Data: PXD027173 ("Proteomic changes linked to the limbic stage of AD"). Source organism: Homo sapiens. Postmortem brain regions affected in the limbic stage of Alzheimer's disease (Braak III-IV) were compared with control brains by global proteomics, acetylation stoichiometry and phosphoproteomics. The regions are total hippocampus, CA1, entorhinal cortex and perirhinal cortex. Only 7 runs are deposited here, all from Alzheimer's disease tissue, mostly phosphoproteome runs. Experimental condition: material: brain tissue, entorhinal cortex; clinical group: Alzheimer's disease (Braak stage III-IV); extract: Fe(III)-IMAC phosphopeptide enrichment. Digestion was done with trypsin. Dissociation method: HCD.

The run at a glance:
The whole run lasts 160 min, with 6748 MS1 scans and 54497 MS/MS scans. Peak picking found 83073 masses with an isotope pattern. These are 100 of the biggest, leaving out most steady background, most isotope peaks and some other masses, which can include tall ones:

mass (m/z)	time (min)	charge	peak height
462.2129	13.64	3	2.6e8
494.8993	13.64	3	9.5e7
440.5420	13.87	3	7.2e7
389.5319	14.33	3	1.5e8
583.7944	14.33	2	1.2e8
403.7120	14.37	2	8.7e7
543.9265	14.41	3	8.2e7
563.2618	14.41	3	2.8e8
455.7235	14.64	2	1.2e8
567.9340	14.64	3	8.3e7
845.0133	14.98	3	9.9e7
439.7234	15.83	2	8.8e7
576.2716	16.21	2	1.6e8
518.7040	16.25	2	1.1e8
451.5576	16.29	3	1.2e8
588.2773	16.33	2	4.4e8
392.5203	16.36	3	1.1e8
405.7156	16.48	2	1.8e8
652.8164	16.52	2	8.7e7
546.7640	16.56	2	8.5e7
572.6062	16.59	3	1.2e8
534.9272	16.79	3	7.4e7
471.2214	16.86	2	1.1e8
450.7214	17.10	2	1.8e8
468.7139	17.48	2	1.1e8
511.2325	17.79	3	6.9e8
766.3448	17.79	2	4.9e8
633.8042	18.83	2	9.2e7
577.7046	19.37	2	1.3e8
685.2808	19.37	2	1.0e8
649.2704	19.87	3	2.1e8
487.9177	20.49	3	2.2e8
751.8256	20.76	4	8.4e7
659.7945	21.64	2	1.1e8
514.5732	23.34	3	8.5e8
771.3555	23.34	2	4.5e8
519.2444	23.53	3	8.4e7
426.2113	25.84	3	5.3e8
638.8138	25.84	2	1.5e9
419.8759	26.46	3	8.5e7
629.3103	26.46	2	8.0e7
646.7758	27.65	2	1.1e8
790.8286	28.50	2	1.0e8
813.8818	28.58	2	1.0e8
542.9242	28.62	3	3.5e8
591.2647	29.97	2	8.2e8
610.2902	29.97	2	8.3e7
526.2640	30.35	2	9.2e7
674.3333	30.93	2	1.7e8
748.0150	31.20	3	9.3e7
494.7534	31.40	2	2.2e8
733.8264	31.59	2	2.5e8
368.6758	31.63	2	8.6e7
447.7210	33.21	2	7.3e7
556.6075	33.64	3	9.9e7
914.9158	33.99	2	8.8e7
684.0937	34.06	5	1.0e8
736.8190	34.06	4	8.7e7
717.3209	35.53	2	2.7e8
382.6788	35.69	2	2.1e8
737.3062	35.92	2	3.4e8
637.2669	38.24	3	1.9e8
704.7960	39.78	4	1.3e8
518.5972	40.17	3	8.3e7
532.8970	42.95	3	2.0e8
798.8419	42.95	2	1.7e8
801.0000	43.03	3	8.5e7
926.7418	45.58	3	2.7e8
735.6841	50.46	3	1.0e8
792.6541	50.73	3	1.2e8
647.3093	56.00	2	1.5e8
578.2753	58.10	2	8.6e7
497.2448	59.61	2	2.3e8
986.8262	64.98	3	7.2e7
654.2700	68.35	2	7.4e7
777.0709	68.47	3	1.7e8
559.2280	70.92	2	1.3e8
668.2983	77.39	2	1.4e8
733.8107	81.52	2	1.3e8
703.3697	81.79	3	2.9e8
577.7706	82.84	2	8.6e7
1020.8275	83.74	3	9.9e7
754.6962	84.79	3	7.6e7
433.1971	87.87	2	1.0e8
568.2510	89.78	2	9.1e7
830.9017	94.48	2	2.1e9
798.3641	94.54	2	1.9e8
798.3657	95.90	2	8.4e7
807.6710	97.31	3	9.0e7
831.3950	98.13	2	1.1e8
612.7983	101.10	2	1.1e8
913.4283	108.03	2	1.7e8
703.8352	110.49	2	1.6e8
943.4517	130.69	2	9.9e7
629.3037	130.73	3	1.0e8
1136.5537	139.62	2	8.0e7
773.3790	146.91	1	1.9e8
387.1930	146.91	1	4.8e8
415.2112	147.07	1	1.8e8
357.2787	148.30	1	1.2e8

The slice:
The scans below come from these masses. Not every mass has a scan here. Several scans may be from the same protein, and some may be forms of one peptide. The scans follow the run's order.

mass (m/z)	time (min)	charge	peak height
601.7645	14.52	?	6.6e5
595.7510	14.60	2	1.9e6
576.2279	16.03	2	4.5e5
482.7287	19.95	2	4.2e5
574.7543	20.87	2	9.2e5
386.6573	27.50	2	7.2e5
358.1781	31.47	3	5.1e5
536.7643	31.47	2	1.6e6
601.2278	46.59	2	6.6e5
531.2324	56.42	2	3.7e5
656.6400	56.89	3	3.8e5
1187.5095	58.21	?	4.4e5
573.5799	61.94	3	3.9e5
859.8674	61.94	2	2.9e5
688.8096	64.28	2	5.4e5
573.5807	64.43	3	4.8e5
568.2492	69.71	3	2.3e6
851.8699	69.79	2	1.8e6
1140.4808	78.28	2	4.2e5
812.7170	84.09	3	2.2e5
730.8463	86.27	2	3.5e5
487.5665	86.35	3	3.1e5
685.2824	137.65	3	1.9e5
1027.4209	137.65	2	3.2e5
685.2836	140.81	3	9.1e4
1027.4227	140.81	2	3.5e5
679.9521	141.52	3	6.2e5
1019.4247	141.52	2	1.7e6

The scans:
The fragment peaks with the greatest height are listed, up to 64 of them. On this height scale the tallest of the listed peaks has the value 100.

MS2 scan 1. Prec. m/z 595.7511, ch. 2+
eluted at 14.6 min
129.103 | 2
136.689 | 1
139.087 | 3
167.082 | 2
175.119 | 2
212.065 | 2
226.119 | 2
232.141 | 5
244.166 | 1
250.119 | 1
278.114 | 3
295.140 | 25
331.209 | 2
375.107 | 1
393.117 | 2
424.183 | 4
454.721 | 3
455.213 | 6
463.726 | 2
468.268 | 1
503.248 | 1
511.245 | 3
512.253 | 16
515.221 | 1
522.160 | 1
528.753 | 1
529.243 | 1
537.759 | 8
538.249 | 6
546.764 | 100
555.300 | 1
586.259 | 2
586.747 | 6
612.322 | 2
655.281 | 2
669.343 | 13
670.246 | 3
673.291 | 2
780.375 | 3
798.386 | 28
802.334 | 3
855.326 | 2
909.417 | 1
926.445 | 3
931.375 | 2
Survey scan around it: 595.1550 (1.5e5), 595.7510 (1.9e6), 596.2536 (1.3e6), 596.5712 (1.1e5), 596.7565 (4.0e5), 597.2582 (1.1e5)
Explained peaks: 546.764 (precursor-H3PO4²⁺), 798.386 (y8), 295.140 (b3-H3PO4), 512.253 (y10²⁺), 669.343 (y7), 586.747 (precursor-H2O²⁺), 455.213 (y9-NH3²⁺), 232.141 (y2), 424.183 (b4-H3PO4), 926.445 (y9), 780.375 (y8-H2O), 454.721 (y9-H2O²⁺), 167.082 (b2-H3PO4), 463.726 (y9²⁺), 331.209 (y3), 612.322 (y6), 393.117 (b3), 175.119 (y1), 226.119 (internal PQ), 909.417 (y9-NH3), 503.248 (y10-H2O²⁺), 468.268 (y4), 522.160 (b4), 375.107 (b3-H2O), 555.300 (y5)
Rank 1: S(+79.97)PQEGGSHVGR (prob. 99%)

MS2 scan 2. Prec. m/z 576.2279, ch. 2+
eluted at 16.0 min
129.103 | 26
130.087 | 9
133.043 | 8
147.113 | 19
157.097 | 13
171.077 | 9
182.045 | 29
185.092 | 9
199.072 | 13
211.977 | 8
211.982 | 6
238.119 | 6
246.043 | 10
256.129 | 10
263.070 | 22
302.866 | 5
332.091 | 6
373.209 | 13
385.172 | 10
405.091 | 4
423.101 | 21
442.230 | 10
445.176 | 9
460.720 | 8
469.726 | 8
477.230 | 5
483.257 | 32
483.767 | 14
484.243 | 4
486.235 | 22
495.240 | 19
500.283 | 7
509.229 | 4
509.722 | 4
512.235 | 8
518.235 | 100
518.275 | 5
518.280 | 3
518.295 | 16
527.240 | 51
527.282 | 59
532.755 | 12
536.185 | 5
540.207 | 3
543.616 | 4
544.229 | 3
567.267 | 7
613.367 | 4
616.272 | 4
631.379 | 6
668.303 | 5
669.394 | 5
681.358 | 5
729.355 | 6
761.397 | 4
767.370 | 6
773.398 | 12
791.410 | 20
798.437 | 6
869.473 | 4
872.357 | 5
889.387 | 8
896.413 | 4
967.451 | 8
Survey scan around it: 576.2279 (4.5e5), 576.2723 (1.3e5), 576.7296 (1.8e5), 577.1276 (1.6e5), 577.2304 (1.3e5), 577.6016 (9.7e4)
Explained peaks: 527.240 (precursor-H3PO4²⁺), 129.103 (y1-H2O), 263.070 (b2), 423.101 (b3), 791.410 (y7-H3PO4), 147.113 (y1), 518.295 (y5-H3PO4), 199.072 (b2-CH4SO), 130.087 (y1-NH3), 469.726 (y8-H3PO4²⁺), 133.043 (C(cam) immonium), 889.387 (y7), 631.379 (y6-H3PO4), 729.355 (y6), 536.185 (b4), 872.357 (y7-NH3), 616.272 (y5), 405.091 (b3-H2O), 544.229 (precursor-CH4SO²⁺)
Rank 1: DM(+15.99)C(+57.02)LSS(+79.97)SKK (prob. 45%) / DM(+15.99)C(+57.02)LSSS(+79.97)KK (prob. 30%) / DM(+15.99)C(+57.02)LS(+79.97)SSKK (prob. 25%)

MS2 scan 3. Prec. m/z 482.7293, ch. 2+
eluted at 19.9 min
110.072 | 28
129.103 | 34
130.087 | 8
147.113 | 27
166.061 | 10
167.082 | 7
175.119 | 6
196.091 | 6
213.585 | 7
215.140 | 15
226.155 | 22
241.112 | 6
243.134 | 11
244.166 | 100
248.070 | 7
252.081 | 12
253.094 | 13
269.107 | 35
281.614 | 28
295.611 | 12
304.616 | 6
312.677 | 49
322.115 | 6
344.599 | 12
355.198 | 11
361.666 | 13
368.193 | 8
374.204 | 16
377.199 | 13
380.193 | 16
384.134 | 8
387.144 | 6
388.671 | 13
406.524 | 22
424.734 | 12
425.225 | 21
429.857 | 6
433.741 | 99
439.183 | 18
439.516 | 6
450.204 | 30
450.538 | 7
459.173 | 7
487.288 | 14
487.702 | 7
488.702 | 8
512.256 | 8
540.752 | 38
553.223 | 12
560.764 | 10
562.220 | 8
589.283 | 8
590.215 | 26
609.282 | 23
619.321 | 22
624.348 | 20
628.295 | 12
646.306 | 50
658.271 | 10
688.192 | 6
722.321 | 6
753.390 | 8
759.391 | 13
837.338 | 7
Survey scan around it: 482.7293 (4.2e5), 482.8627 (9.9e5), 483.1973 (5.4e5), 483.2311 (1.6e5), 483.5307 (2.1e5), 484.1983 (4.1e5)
Explained peaks: 433.741 (precursor-H3PO4²⁺), 312.677 (y6-H3PO4²⁺), 129.103 (y1-H2O), 110.072 (H immonium), 147.113 (y1), 619.321 (b6-H2O), 624.348 (y6-H3PO4), 380.193 (b3), 374.204 (y4-H3PO4), 215.140 (a2), 487.288 (y5-H3PO4), 377.199 (y7-H3PO4²⁺), 361.666 (y6²⁺), 243.134 (b2), 753.390 (y7-H3PO4), 130.087 (y1-NH3), 722.321 (y6)
Rank 1: IEHLGST(+79.97)K (prob. 50%) / IEHLGS(+79.97)TK (prob. 45%)

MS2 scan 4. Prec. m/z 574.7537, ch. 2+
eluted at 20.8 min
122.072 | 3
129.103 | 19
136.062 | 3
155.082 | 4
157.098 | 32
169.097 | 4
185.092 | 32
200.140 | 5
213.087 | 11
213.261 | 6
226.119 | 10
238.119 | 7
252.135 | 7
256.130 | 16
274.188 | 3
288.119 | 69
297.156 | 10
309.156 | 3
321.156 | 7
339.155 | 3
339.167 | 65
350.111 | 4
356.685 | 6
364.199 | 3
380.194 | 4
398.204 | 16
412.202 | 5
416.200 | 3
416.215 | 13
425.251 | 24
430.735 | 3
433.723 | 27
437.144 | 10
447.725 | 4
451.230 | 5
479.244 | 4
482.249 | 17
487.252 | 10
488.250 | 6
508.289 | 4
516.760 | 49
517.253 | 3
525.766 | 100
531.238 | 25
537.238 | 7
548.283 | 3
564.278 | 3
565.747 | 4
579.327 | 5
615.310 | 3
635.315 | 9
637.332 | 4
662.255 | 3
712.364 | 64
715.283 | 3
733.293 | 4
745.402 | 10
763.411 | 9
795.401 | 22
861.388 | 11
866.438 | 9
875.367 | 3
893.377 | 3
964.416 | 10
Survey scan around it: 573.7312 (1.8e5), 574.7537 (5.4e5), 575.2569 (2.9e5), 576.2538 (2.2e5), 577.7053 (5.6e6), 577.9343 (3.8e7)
Explained peaks: -
Rank 1: no peptide assigned

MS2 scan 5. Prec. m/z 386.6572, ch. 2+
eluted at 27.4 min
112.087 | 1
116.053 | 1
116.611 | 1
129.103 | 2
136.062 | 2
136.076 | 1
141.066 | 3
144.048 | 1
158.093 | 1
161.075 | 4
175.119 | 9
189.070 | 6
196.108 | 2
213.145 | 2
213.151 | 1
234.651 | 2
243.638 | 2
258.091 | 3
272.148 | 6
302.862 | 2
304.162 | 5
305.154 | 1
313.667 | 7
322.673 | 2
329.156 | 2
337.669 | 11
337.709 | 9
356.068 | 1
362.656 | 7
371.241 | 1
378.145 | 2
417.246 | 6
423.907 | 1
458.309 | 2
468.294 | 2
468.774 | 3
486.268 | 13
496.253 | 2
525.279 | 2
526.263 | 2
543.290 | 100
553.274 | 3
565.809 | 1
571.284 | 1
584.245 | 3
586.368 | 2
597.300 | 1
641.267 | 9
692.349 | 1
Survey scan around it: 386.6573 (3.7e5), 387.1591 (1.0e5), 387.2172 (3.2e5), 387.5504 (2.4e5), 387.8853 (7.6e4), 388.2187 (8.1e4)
Explained peaks: 543.290 (y7-H3PO4), 486.268 (y6-H3PO4), 337.669 (precursor-H3PO4²⁺), 641.267 (y7), 272.148 (y7-H3PO4²⁺), 189.070 (b2), 161.075 (a2), 584.245 (y6), 243.638 (y6-H3PO4²⁺), 129.103 (y1-H2O), 378.145 (precursor-NH3²⁺)
Rank 1: MGAAS(+79.97)AGK (prob. 90%)

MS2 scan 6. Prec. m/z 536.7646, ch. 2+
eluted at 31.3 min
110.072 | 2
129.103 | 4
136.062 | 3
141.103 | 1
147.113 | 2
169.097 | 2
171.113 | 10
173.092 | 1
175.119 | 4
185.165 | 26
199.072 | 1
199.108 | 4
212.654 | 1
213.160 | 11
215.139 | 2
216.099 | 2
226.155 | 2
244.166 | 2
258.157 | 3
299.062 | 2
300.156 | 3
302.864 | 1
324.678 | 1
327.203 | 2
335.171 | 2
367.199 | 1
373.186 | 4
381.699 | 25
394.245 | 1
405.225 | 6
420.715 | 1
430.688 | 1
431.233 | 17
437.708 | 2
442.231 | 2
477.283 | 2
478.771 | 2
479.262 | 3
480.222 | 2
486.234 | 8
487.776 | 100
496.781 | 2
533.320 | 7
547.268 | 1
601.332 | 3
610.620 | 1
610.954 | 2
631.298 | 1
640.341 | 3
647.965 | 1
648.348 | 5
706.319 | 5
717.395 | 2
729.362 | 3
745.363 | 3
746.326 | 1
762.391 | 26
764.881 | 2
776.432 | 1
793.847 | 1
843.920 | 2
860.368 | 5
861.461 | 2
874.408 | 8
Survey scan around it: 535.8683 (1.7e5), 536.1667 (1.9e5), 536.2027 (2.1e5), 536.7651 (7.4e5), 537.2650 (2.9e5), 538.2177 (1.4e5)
Explained peaks: 487.776 (precursor-H3PO4²⁺), 185.165 (a2), 762.391 (y6-H3PO4), 381.699 (y6-H3PO4²⁺), 431.233 (y7-H3PO4²⁺), 213.160 (b2), 533.320 (y4-H3PO4), 405.225 (y3-H3PO4), 860.368 (y6), 648.348 (y5-H3PO4), 175.119 (y1), 258.157 (y2-H3PO4), 442.231 (b4), 861.461 (y7-H3PO4), 327.203 (b3), 480.222 (y7²⁺), 717.395 (b6), 324.678 (y5-H3PO4²⁺), 746.326 (y5), 430.688 (y6²⁺), 631.298 (y4)
Rank 1: LVNDKFT(+79.97)R (prob. 99%)

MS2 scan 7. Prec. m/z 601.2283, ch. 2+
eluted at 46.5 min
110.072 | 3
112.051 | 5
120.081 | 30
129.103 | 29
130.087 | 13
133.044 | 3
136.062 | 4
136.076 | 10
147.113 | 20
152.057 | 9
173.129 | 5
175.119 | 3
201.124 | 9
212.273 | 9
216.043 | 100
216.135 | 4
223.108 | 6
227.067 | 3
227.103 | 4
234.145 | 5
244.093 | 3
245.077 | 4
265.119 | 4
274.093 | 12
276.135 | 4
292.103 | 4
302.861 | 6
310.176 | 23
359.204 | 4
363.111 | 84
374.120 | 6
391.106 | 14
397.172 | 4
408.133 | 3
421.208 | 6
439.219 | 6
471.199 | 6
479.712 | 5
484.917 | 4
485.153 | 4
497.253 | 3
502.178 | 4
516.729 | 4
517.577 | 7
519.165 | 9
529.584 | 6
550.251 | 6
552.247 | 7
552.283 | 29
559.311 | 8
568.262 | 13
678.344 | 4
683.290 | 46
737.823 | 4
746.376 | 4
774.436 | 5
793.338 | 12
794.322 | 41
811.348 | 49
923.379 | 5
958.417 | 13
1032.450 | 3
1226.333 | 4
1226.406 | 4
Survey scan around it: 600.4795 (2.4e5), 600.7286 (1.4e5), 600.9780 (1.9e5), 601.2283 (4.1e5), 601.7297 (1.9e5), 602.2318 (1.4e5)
Explained peaks: 216.043 (a1), 363.111 (a2), 811.348 (y6), 683.290 (y5), 794.322 (y6-NH3), 120.081 (F immonium), 129.103 (y1-H2O), 310.176 (y2), 147.113 (y1), 391.106 (b2), 958.417 (y7), 130.087 (y1-NH3), 568.262 (y4), 793.338 (y6-H2O), 136.076 (Y immonium), 519.165 (b3), 439.219 (y3), 374.120 (internal DEE), 421.208 (y3-H2O), 471.199 (y7-NH3²⁺), 550.251 (y4-H2O), 479.712 (y7²⁺), 397.172 (y6-H2O²⁺), 276.135 (internal FQ), 245.077 (internal DE), 502.178 (internal QDEE), 227.067 (internal DE-H2O), 244.093 (internal QD)
Rank 1: Y(+79.97)FQDEEYK (prob. 99%)

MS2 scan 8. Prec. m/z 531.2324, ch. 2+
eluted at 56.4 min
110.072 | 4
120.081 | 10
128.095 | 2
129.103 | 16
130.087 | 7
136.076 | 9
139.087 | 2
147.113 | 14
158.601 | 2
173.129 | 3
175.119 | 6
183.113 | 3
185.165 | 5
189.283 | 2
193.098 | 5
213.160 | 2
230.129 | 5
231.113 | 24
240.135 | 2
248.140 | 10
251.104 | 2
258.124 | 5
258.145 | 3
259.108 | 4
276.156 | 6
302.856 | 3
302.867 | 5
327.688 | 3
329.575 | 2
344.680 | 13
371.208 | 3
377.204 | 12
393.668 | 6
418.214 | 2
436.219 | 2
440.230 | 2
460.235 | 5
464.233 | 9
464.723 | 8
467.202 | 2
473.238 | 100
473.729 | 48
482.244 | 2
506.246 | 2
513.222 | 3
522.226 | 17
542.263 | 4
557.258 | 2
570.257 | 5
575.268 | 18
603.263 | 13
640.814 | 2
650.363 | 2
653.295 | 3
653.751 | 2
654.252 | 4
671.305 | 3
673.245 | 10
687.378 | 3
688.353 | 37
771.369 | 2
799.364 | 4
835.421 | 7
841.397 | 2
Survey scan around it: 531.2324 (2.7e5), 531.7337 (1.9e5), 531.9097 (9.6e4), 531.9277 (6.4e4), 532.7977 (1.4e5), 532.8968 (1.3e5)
Explained peaks: 688.353 (y6-H3PO4), 575.268 (y5-H3PO4), 522.226 (precursor-H2O²⁺), 129.103 (y1-H2O), 147.113 (y1), 344.680 (y6-H3PO4²⁺), 377.204 (y3), 673.245 (y5), 120.081 (F immonium), 248.140 (a2), 130.087 (y1-NH3), 835.421 (y7-H3PO4), 393.668 (y6²⁺), 276.156 (y2), 258.124 (b2-H2O), 259.108 (b2-NH3), 258.145 (y2-H2O), 371.208 (b3-H2O), 418.214 (y7-H3PO4²⁺), 506.246 (y4), 482.244 (precursor-H3PO4²⁺), 467.202 (y7²⁺)
Rank 1: QFLS(+79.97)ETEK (prob. 99%)

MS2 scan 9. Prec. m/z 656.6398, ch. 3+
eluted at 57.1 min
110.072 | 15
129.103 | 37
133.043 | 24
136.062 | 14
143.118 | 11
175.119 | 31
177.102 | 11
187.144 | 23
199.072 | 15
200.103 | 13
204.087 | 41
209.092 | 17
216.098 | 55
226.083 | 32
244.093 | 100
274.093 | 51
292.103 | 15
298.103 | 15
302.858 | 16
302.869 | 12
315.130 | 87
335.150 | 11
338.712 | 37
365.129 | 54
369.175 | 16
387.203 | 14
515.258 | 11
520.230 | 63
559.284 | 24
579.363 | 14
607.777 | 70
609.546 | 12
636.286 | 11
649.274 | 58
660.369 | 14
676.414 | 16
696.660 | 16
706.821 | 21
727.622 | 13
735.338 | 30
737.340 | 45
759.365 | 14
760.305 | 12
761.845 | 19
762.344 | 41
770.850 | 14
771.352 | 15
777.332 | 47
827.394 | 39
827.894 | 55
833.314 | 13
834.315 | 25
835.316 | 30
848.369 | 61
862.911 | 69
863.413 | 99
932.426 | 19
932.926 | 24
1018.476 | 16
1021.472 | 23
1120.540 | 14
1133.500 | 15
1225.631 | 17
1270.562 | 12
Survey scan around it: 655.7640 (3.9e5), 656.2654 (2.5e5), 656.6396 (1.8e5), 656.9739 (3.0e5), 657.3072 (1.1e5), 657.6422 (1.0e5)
Explained peaks: 244.093 (b2), 863.413 (y16²⁺ 13C), 315.130 (b3), 862.911 (y16²⁺), 520.230 (y4), 848.369 (y7), 649.274 (y5), 827.894 (y15²⁺ 13C), 216.098 (a2), 777.332 (y6), 762.344 (y14-NH3²⁺), 827.394 (y15²⁺), 226.083 (b2-H2O), 175.119 (y1), 133.043 (C(cam) immonium), 1021.472 (b10), 706.821 (y13²⁺), 932.426 (b9-H2O), 761.845 (y14-H2O²⁺), 1018.476 (y9), 771.352 (y14²⁺ 13C), 1133.500 (y10), 298.103 (b3-NH3), 110.072 (H immonium), 770.850 (y14²⁺), 1120.540 (b11), 200.103 (internal QA), 1270.562 (y11), 760.305 (y6-NH3), 335.150 (y2)
Rank 1: NEAIQAAHDAVAQEGQC(+57.02)R (prob. 99%)

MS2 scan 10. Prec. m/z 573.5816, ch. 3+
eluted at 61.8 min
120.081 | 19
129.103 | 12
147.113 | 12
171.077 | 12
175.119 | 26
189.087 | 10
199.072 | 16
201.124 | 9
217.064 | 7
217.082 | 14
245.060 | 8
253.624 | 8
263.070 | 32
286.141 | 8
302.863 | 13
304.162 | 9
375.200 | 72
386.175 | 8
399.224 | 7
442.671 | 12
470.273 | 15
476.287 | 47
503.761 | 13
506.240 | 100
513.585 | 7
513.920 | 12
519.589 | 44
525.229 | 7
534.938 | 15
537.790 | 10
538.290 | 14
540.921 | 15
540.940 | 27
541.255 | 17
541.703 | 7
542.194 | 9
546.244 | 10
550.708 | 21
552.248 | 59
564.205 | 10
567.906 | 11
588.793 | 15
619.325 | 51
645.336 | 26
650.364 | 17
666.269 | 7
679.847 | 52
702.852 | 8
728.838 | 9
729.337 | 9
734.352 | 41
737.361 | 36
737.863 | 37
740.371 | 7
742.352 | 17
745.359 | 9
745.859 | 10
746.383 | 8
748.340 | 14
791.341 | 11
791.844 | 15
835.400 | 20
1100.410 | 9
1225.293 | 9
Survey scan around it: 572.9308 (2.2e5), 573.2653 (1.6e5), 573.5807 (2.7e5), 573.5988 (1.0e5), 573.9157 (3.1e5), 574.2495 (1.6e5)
Explained peaks: 506.240 (y4), 375.200 (y3), 552.248 (precursor-CH4SO³⁺), 679.847 (y12-H3PO4²⁺), 619.325 (y5), 734.352 (y6), 737.863 (y13-H3PO4²⁺ 13C), 737.361 (y13-H3PO4²⁺), 263.070 (b2), 175.119 (y1), 645.336 (y11²⁺), 550.708 (b9²⁺), 835.400 (y7), 541.255 (precursor-H3PO4³⁺ 13C), 199.072 (b2-CH4SO), 540.921 (precursor-H3PO4³⁺), 588.793 (y10²⁺), 217.082 (internal TD), 442.671 (b7²⁺), 567.906 (precursor-NH3³⁺), 189.087 (internal TD-CO), 1100.410 (b9), 729.337 (y12²⁺ 13C), 304.162 (y2), 542.194 (b9-NH3²⁺), 728.838 (y12²⁺), 253.624 (y4²⁺), 245.060 (b2-H2O), 541.703 (b9-H2O²⁺)
Rank 1: M(+15.99)DS(+79.97)LRGQTDLMAER (prob. 99%)

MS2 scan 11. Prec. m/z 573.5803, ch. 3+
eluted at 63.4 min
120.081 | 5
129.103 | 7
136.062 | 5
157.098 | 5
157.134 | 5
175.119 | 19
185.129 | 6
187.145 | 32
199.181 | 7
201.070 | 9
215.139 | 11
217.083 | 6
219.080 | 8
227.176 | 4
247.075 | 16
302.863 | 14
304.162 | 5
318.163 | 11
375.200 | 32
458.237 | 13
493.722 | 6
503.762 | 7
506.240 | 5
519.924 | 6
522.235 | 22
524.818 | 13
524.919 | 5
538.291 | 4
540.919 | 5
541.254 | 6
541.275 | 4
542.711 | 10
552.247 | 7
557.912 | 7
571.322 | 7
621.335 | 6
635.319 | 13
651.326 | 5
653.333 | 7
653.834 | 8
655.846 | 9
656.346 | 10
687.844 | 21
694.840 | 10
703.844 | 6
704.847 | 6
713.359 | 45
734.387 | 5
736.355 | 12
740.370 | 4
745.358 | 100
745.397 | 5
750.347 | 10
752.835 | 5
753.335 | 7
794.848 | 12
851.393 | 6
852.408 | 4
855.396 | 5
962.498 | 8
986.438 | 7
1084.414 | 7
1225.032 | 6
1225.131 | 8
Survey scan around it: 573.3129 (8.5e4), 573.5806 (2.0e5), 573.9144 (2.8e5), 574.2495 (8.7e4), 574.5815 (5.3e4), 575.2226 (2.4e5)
The same precursor as scan 10, but 2 min later. A modification may sit on another residue here, which would move the fragments between the two sites. Recurring here: scan 10's y1, y2 and y3.
Explained peaks: 745.358 (y13-H3PO4²⁺), 375.200 (y3), 522.235 (y4), 687.844 (y12-H3PO4²⁺), 175.119 (y1), 247.075 (b2), 635.319 (y5), 458.237 (y4-CH4SO), 318.163 (y5²⁺), 542.711 (b9²⁺), 750.347 (y6), 653.834 (y11²⁺ 13C), 219.080 (a2), 571.322 (y5-CH4SO), 653.333 (y11²⁺), 1084.414 (b9), 986.438 (b9-H3PO4), 552.247 (precursor-CH4SO³⁺), 217.083 (internal TD), 851.393 (y7), 493.722 (b9-H3PO4²⁺), 541.254 (precursor-H3PO4³⁺ 13C), 621.335 (y11-CH4SO²⁺), 304.162 (y2), 540.919 (precursor-H3PO4³⁺)
Rank 1: MDS(+79.97)LRGQTDLM(+15.99)AER (prob. 99%)

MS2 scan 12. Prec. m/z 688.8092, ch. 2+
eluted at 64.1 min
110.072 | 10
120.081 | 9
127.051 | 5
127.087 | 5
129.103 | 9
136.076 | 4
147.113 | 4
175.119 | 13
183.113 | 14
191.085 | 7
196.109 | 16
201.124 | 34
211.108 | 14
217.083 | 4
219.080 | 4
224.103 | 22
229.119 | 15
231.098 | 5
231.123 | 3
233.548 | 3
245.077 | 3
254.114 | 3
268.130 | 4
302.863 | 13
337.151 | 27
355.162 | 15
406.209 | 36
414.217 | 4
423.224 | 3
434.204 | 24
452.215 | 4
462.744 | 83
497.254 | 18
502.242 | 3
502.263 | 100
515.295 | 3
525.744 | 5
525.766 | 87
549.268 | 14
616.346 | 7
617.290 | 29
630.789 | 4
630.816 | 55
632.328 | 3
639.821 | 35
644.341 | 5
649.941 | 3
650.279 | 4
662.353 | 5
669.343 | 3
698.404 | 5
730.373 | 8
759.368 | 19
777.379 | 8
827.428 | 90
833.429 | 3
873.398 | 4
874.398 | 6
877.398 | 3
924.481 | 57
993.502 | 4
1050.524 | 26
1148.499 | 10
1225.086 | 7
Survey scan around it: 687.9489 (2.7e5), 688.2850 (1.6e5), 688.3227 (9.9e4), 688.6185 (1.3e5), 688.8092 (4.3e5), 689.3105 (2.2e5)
Explained peaks: 502.263 (y4), 827.428 (y7), 525.766 (y10-H3PO4²⁺), 462.744 (y8²⁺), 924.481 (y8), 639.821 (precursor-H3PO4²⁺), 201.124 (a2), 617.290 (y5), 1050.524 (y10-H3PO4), 497.254 (y9-H3PO4²⁺), 355.162 (b4-H3PO4), 229.119 (b2), 211.108 (b2-H2O), 549.268 (b6-H3PO4), 175.119 (y1), 1148.499 (y10), 777.379 (b8-H3PO4), 730.373 (y6), 662.353 (b7-H3PO4), 231.098 (internal TE), 414.217 (y7²⁺), 268.130 (b3-H2O), 452.215 (b5-H3PO4), 993.502 (y9-H3PO4), 423.224 (internal PPLD)
Rank 1: EVGS(+79.97)PPLDPTER (prob. 99%)

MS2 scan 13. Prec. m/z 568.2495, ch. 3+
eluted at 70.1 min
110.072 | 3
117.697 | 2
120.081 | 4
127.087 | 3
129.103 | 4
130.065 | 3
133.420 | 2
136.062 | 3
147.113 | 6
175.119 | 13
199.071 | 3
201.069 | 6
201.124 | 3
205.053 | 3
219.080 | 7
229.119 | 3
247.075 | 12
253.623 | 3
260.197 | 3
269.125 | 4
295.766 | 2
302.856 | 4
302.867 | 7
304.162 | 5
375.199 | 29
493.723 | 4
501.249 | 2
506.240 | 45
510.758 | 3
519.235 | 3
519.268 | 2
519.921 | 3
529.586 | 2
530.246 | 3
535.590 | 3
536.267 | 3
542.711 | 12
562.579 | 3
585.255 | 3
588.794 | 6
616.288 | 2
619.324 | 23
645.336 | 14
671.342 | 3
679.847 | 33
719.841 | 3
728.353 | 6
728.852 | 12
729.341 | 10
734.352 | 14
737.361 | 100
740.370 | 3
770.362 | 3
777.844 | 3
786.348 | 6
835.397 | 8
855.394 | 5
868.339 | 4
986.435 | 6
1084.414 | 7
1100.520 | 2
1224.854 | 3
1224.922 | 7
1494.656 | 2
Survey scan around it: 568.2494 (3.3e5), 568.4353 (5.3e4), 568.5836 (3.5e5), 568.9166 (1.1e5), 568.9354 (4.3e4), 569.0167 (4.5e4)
Relative to scan 11, the neutral mass is about 15.99 Da lighter. The peaks in common include scan 11's b2, b9, b9²⁺, y1, y2 and y3. Shifted by that mass, divided by the ion's charge: that scan's y4 to 506.240, y5 to 619.324, y6 to 734.352, y7 to 835.397, y11²⁺ to 645.336.
Explained peaks: 737.361 (y13-H3PO4²⁺), 506.240 (y4), 679.847 (y12-H3PO4²⁺), 375.199 (y3), 619.324 (y5), 645.336 (y11²⁺), 734.352 (y6), 175.119 (y1), 542.711 (b9²⁺), 247.075 (b2), 835.397 (y7), 1084.414 (b9), 219.080 (a2), 588.794 (y10²⁺), 986.435 (b9-H3PO4), 786.348 (y13²⁺), 304.162 (y2), 493.723 (b9-H3PO4²⁺), 868.339 (b7), 253.623 (y4²⁺), 770.362 (b7-H3PO4), 229.119 (internal DL), 535.590 (precursor-H3PO4³⁺), 201.124 (internal DL-CO)
Rank 1: MDS(+79.97)LRGQTDLMAER (prob. 99%)

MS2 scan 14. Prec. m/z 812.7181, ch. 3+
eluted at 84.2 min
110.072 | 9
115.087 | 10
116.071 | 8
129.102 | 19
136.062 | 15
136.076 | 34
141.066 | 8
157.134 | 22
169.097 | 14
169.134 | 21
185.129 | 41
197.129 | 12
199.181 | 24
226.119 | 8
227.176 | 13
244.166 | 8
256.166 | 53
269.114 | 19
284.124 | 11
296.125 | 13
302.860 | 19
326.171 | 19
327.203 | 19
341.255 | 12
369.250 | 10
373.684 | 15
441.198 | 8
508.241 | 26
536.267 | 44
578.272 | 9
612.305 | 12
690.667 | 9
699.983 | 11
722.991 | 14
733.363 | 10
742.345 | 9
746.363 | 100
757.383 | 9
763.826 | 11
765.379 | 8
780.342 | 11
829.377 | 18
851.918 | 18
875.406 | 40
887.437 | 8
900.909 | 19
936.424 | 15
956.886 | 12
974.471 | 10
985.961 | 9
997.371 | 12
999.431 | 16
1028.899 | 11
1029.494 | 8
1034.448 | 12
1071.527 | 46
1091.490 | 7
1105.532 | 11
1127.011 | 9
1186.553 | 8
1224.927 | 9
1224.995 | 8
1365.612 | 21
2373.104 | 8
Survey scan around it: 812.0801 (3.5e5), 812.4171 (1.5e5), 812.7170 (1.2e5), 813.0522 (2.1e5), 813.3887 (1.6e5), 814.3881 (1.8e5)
Explained peaks: 746.363 (y7), 256.166 (b3), 1071.527 (y10), 536.267 (y10²⁺), 185.129 (b2), 875.406 (y8), 157.134 (a2), 169.134 (internal PV-CO), 1365.612 (b13), 326.171 (internal PVE), 327.203 (internal AAIA), 936.424 (b9-NH3), 373.684 (y7²⁺), 169.097 (internal PA), 341.255 (a4), 197.129 (internal PV), 1034.448 (y19²⁺), 284.124 (internal ADP), 369.250 (b4), 974.471 (y9), 742.345 (y14²⁺), 578.272 (y5), 1186.553 (y11), 441.198 (internal DPVE)
Rank 1: IAAIASMKS(+79.97)PEADPVEPAC(+57.02)GVSR (prob. 65%) / IAAIAS(+79.97)MKSPEADPVEPAC(+57.02)GVSR (prob. 25%)

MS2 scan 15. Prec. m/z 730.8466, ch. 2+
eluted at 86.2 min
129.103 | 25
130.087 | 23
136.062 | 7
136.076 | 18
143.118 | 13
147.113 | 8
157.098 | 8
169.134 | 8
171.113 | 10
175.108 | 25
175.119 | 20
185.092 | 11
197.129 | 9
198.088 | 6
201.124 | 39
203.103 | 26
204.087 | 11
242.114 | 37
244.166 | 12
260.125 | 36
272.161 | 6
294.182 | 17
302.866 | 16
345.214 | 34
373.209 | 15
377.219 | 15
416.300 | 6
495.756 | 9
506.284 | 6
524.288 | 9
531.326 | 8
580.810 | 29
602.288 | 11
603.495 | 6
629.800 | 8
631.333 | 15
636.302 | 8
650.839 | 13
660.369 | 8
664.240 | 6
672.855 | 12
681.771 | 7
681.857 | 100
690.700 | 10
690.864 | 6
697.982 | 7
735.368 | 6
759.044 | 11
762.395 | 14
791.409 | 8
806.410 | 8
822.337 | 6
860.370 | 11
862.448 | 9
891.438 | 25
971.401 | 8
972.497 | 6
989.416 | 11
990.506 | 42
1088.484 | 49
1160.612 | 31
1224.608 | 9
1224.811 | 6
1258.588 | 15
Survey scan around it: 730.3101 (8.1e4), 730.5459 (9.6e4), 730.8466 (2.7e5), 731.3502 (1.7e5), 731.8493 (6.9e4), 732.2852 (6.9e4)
Explained peaks: 681.857 (precursor-H3PO4²⁺), 1088.484 (y8), 990.506 (y8-H3PO4), 242.114 (b3-H2O), 260.125 (b3), 345.214 (a4), 1160.612 (y10-H3PO4), 580.810 (y10-H3PO4²⁺), 203.103 (b2), 175.108 (a2), 129.103 (y1-H2O), 891.438 (y7-H3PO4), 130.087 (y1-NH3), 294.182 (y2), 377.219 (y3-H3PO4), 1258.588 (y10), 631.333 (y11-H3PO4²⁺), 373.209 (b4), 762.395 (y6-H3PO4), 143.118 (internal GI-CO), 860.370 (y6), 185.092 (b2-H2O), 989.416 (y7), 171.113 (internal GI), 495.756 (y8-H3PO4²⁺), 524.288 (y4-H3PO4), 629.800 (y10²⁺), 971.401 (y7-H2O), 147.113 (y1), 272.161 (internal TGI)
Rank 1: TTGIVETHFT(+79.97)FK (prob. 95%)

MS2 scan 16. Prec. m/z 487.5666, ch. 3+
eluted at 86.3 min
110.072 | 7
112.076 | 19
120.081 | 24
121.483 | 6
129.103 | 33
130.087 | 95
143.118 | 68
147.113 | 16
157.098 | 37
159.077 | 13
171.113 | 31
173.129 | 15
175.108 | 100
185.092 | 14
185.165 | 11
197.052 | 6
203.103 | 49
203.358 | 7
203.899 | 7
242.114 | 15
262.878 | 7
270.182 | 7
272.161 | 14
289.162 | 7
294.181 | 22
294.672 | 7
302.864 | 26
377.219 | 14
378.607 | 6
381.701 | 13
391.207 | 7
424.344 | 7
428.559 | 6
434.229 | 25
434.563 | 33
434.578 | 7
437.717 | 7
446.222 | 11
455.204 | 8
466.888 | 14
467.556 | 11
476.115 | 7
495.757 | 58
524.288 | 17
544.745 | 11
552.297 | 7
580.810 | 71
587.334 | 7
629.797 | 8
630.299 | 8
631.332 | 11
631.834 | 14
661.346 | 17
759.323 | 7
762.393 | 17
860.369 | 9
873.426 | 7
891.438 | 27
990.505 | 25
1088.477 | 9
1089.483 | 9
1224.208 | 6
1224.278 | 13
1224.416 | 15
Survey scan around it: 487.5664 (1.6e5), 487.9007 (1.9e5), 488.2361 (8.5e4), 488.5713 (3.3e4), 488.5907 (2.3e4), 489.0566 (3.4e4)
The same neutral mass as scan 15, at another charge and at about the same time. Recurring here: scan 15's b2, y1, y2, y6, y8 and y10²⁺.
Explained peaks: 175.108 (a2), 130.087 (y1-NH3), 580.810 (y10-H3PO4²⁺), 143.118 (internal GI-CO), 495.757 (y8-H3PO4²⁺), 203.103 (b2), 129.103 (y1-H2O), 171.113 (internal GI), 891.438 (y7-H3PO4), 990.505 (y8-H3PO4), 120.081 (F immonium), 294.181 (y2), 661.346 (y5-H3PO4), 524.288 (y4-H3PO4), 762.393 (y6-H3PO4), 147.113 (y1), 242.114 (b3-H2O), 631.834 (y11-H3PO4²⁺ 13C), 272.161 (internal TGI), 185.092 (b2-H2O), 377.219 (y3-H3PO4), 381.701 (y6-H3PO4²⁺), 159.077 (internal TG), 446.222 (y7-H3PO4²⁺), 631.332 (y11-H3PO4²⁺), 544.745 (y8²⁺), 1089.483 (y8 13C), 860.369 (y6), 1088.477 (y8), 630.299 (y10²⁺ 13C), 629.797 (y10²⁺), 110.072 (H immonium), 270.182 (internal GIV), 759.323 (y5), 552.297 (y9-H3PO4²⁺)
Rank 1: TTGIVETHFT(+79.97)FK (prob. 99%)

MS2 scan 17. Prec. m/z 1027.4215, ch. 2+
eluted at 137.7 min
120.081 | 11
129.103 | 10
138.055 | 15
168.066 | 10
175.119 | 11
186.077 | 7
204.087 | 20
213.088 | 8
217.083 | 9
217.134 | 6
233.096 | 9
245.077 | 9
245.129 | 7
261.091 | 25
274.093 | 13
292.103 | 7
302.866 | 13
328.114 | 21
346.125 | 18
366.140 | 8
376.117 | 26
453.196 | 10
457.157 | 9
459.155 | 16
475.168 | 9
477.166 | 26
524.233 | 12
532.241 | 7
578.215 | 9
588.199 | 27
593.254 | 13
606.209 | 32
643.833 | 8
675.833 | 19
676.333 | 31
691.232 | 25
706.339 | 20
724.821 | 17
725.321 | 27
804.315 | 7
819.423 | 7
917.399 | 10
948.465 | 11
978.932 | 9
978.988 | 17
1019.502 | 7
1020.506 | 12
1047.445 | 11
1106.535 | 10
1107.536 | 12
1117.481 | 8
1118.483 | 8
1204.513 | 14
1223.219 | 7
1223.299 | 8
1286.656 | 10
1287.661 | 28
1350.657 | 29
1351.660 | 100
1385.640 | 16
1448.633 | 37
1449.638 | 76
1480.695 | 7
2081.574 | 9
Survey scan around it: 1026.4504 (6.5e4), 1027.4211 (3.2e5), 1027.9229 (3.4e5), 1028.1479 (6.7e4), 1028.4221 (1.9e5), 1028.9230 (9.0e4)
Explained peaks: 1448.633 (y12), 606.209 (b5), 676.333 (y12-H3PO4²⁺ 13C), 1350.657 (y12-H3PO4), 725.321 (y12²⁺ 13C), 588.199 (b5-H2O), 376.117 (b3), 477.166 (b4), 261.091 (b2), 691.232 (y5), 328.114 (internal EDT-H2O), 706.339 (y6-H3PO4), 675.833 (y12-H3PO4²⁺), 346.125 (internal EDT), 724.821 (y12²⁺), 459.155 (b4-H2O), 1204.513 (y10), 593.254 (y5-H3PO4), 1107.536 (y10-H3PO4 13C), 524.233 (y4), 175.119 (y1), 948.465 (y8-H3PO4), 120.081 (F immonium), 453.196 (y3), 1106.535 (y10-H3PO4), 917.399 (y7), 233.096 (a2), 245.077 (internal ED), 578.215 (a5), 217.083 (internal DT), 475.168 (internal EDTE), 1118.483 (y9 13C), 1117.481 (y9), 245.129 (internal PF), 1019.502 (y9-H3PO4), 819.423 (y7-H3PO4), 532.241 (internal PFSAE), 804.315 (y6), 217.134 (internal PF-CO)
Rank 1: MEDTEPFSAELLS(+79.97)AMM(+15.99)R (prob. 55%) / MEDTEPFSAELLS(+79.97)AM(+15.99)MR (prob. 45%)

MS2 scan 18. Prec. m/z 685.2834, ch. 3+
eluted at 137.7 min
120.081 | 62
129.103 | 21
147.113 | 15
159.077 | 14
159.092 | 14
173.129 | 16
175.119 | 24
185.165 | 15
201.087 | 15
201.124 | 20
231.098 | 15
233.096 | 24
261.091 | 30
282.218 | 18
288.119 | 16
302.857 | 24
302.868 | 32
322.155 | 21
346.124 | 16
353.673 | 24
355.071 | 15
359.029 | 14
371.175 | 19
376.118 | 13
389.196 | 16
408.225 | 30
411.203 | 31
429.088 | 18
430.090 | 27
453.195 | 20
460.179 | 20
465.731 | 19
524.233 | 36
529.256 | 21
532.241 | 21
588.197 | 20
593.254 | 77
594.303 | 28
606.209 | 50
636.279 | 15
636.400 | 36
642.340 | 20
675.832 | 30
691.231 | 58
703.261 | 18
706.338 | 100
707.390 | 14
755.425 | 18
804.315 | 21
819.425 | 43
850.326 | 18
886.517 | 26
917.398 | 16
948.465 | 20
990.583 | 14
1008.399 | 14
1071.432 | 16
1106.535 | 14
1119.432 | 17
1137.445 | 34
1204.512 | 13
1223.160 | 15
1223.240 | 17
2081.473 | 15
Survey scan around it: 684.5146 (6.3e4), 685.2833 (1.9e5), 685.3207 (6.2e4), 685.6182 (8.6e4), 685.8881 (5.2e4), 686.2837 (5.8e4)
Explained peaks: 706.338 (y6-H3PO4), 593.254 (y5-H3PO4), 120.081 (F immonium), 691.231 (y5), 606.209 (b5), 819.425 (y7-H3PO4), 524.233 (y4), 1137.445 (b10), 261.091 (b2), 675.832 (y12-H3PO4²⁺), 233.096 (a2), 353.673 (y6-H3PO4²⁺), 175.119 (y1), 322.155 (y2), 532.241 (internal PFSAE), 804.315 (y6), 588.197 (b5-H2O), 948.465 (y8-H3PO4), 453.195 (y3), 703.261 (b6), 850.326 (b7), 1119.432 (b10-H2O), 288.119 (internal SAE), 346.124 (internal EDT), 917.398 (y7), 389.196 (y3-CH4SO), 231.098 (internal TE), 201.087 (internal AE), 1106.535 (y10-H3PO4), 1008.399 (b9), 159.077 (internal SA), 376.118 (b3), 1204.512 (y10)
Rank 1: MEDTEPFSAELLS(+79.97)AMM(+15.99)R (prob. 95%)

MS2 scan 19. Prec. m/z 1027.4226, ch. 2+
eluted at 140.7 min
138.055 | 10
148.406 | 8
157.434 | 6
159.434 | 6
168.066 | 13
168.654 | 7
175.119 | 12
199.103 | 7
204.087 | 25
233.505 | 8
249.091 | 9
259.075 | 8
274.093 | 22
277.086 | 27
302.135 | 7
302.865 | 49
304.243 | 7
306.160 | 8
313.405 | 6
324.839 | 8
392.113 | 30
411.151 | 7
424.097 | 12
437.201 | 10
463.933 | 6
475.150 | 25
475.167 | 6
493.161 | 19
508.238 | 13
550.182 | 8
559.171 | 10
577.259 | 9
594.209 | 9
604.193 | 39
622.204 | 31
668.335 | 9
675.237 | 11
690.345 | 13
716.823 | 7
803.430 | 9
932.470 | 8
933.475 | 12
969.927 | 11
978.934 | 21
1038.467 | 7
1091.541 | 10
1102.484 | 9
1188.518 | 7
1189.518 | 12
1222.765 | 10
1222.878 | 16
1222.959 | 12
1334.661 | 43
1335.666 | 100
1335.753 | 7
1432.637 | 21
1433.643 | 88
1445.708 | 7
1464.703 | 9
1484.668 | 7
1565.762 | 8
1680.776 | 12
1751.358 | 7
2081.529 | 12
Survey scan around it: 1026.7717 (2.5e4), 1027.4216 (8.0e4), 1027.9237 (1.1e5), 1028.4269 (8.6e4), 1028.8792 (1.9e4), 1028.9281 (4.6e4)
Explained peaks: 1334.661 (y12-H3PO4), 604.193 (b5-H2O), 622.204 (b5), 392.113 (b3), 277.086 (b2), 475.150 (b4-H2O), 1432.637 (y12), 493.161 (b4), 508.238 (y4), 690.345 (y6-H3PO4), 175.119 (y1), 675.237 (y5), 437.201 (y3), 594.209 (a5), 249.091 (a2), 577.259 (y5-H3PO4), 803.430 (y7-H3PO4), 932.470 (y8-H3PO4), 306.160 (y2), 259.075 (b2-H2O), 1188.518 (y10), 716.823 (y12²⁺), 475.167 (internal EDTE)
Rank 1: M(+15.99)EDTEPFSAELLS(+79.97)AMMR (prob. 99%)

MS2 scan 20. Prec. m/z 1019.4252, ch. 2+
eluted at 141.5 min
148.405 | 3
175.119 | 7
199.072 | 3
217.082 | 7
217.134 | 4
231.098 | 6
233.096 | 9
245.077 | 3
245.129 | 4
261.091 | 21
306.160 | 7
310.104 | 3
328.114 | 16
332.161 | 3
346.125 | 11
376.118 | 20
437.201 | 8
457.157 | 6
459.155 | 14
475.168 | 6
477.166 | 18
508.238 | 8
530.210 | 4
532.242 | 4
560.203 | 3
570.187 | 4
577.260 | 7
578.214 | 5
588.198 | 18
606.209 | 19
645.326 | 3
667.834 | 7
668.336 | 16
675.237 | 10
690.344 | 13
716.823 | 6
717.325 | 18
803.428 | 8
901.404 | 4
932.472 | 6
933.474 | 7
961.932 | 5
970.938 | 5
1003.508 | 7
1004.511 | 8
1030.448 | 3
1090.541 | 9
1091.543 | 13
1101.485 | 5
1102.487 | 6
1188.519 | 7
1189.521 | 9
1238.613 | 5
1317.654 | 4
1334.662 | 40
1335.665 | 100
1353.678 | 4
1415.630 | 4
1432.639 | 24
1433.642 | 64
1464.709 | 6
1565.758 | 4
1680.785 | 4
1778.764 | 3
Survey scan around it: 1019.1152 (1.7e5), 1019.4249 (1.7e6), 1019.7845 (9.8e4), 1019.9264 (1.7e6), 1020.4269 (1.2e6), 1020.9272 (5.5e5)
Relative to scan 18, this peptide measures about 15.99 Da lighter. Recurring here: scan 18's b2, b3, b5 and y1. Shifted by that mass: scan 18's y2 to 306.160, y3 to 437.201, y4 to 508.238, y5 to 675.237, y7 to 901.404.
Explained peaks: 1334.662 (y12-H3PO4), 1432.639 (y12), 261.091 (b2), 376.118 (b3), 606.209 (b5), 477.166 (b4), 588.198 (b5-H2O), 328.114 (internal EDT-H2O), 459.155 (b4-H2O), 690.344 (y6-H3PO4), 346.125 (internal EDT), 675.237 (y5), 233.096 (a2), 1090.541 (y10-H3PO4), 1189.521 (y10 13C), 437.201 (y3), 1004.511 (y9-H3PO4 13C), 508.238 (y4), 803.428 (y7-H3PO4), 577.260 (y5-H3PO4), 217.082 (internal DT), 667.834 (y12-H3PO4²⁺), 306.160 (y2), 175.119 (y1), 1003.508 (y9-H3PO4), 1188.519 (y10), 933.474 (y8-H3PO4 13C), 932.472 (y8-H3PO4), 475.168 (internal EDTE), 716.823 (y12²⁺), 231.098 (internal TE), 1102.487 (y9 13C), 1101.485 (y9), 578.214 (a5), 901.404 (y7), 245.129 (internal PF), 217.134 (internal PF-CO), 532.242 (internal PFSAE), 1030.448 (y8), 645.326 (internal PFSAEL), 245.077 (internal ED), 199.072 (internal DT-H2O), 332.161 (internal PFS)
Rank 1: MEDTEPFSAELLS(+79.97)AMMR (prob. 99%)

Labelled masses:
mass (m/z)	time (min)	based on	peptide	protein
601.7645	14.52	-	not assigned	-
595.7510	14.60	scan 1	S(+79.97)PQEGGSHVGR	FAM110B
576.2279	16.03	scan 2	DM(+15.99)C(+57.02)LSS(+79.97)SKK (site uncertain)	SV2B
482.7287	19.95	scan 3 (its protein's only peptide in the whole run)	IEHLGST(+79.97)K (site uncertain)	TNS2 (rests on one peptide)
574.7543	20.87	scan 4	not assigned	-
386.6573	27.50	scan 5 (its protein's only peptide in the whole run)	MGAAS(+79.97)AGK	CLEC18A (rests on one peptide)
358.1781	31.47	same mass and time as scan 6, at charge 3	LVNDKFT(+79.97)R	SV2B
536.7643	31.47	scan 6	LVNDKFT(+79.97)R	SV2B
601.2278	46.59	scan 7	Y(+79.97)FQDEEYK	SV2B
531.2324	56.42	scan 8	QFLS(+79.97)ETEK	UCHL1
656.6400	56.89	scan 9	NEAIQAAHDAVAQEGQC(+57.02)R	UCHL1
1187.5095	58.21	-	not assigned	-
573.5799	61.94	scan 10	M(+15.99)DS(+79.97)LRGQTDLMAER	SV2B
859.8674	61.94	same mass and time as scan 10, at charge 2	M(+15.99)DS(+79.97)LRGQTDLMAER	SV2B
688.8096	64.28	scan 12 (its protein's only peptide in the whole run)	EVGS(+79.97)PPLDPTER	KIFBP (rests on one peptide)
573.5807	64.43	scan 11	MDS(+79.97)LRGQTDLM(+15.99)AER	SV2B
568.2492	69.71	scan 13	MDS(+79.97)LRGQTDLMAER	SV2B
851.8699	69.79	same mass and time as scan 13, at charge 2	MDS(+79.97)LRGQTDLMAER	SV2B
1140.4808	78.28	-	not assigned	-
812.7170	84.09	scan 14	IAAIASMKS(+79.97)PEADPVEPAC(+57.02)GVSR (site uncertain)	FAM110B
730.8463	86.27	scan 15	TTGIVETHFT(+79.97)FK	GNAO1 (or a close relative)
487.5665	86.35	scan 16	TTGIVETHFT(+79.97)FK	GNAO1 (or a close relative)
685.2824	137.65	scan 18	MEDTEPFSAELLS(+79.97)AMM(+15.99)R	GNAO1
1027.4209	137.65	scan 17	MEDTEPFSAELLS(+79.97)AMM(+15.99)R (site uncertain)	GNAO1
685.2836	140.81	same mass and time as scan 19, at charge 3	M(+15.99)EDTEPFSAELLS(+79.97)AMMR	GNAO1
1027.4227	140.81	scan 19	M(+15.99)EDTEPFSAELLS(+79.97)AMMR	GNAO1
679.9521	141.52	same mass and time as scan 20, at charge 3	MEDTEPFSAELLS(+79.97)AMMR	GNAO1
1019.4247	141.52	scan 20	MEDTEPFSAELLS(+79.97)AMMR	GNAO1

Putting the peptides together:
- Scans 1 and 14: 2 peptides of Protein FAM110B (FAM110B, Q8TC76). These scans cover residues 173-183 and 230-252 of its 370 residues.
- Scans 2, 6, 7, 10, 11 and 13: 4 peptides of Synaptic vesicle glycoprotein 2B (SV2B, Q7L1I2). These scans cover residues 71-84, 139-147, 417-424 and 454-461 of its 683 residues.
- Scans 8 and 9: 2 peptides of Ubiquitin carboxyl-terminal hydrolase isozyme L1 (UCHL1, P09936). These scans cover residues 116-123 and 136-153 of its 223 residues.
- Scans 15, 16, 17, 18, 19 and 20: 2 peptides of Guanine nucleotide-binding protein G(o) subunit alpha (GNAO1, P09471). These scans cover residues 114-130 and 182-193 of its 354 residues. 1 of the peptides could also come from a close relative.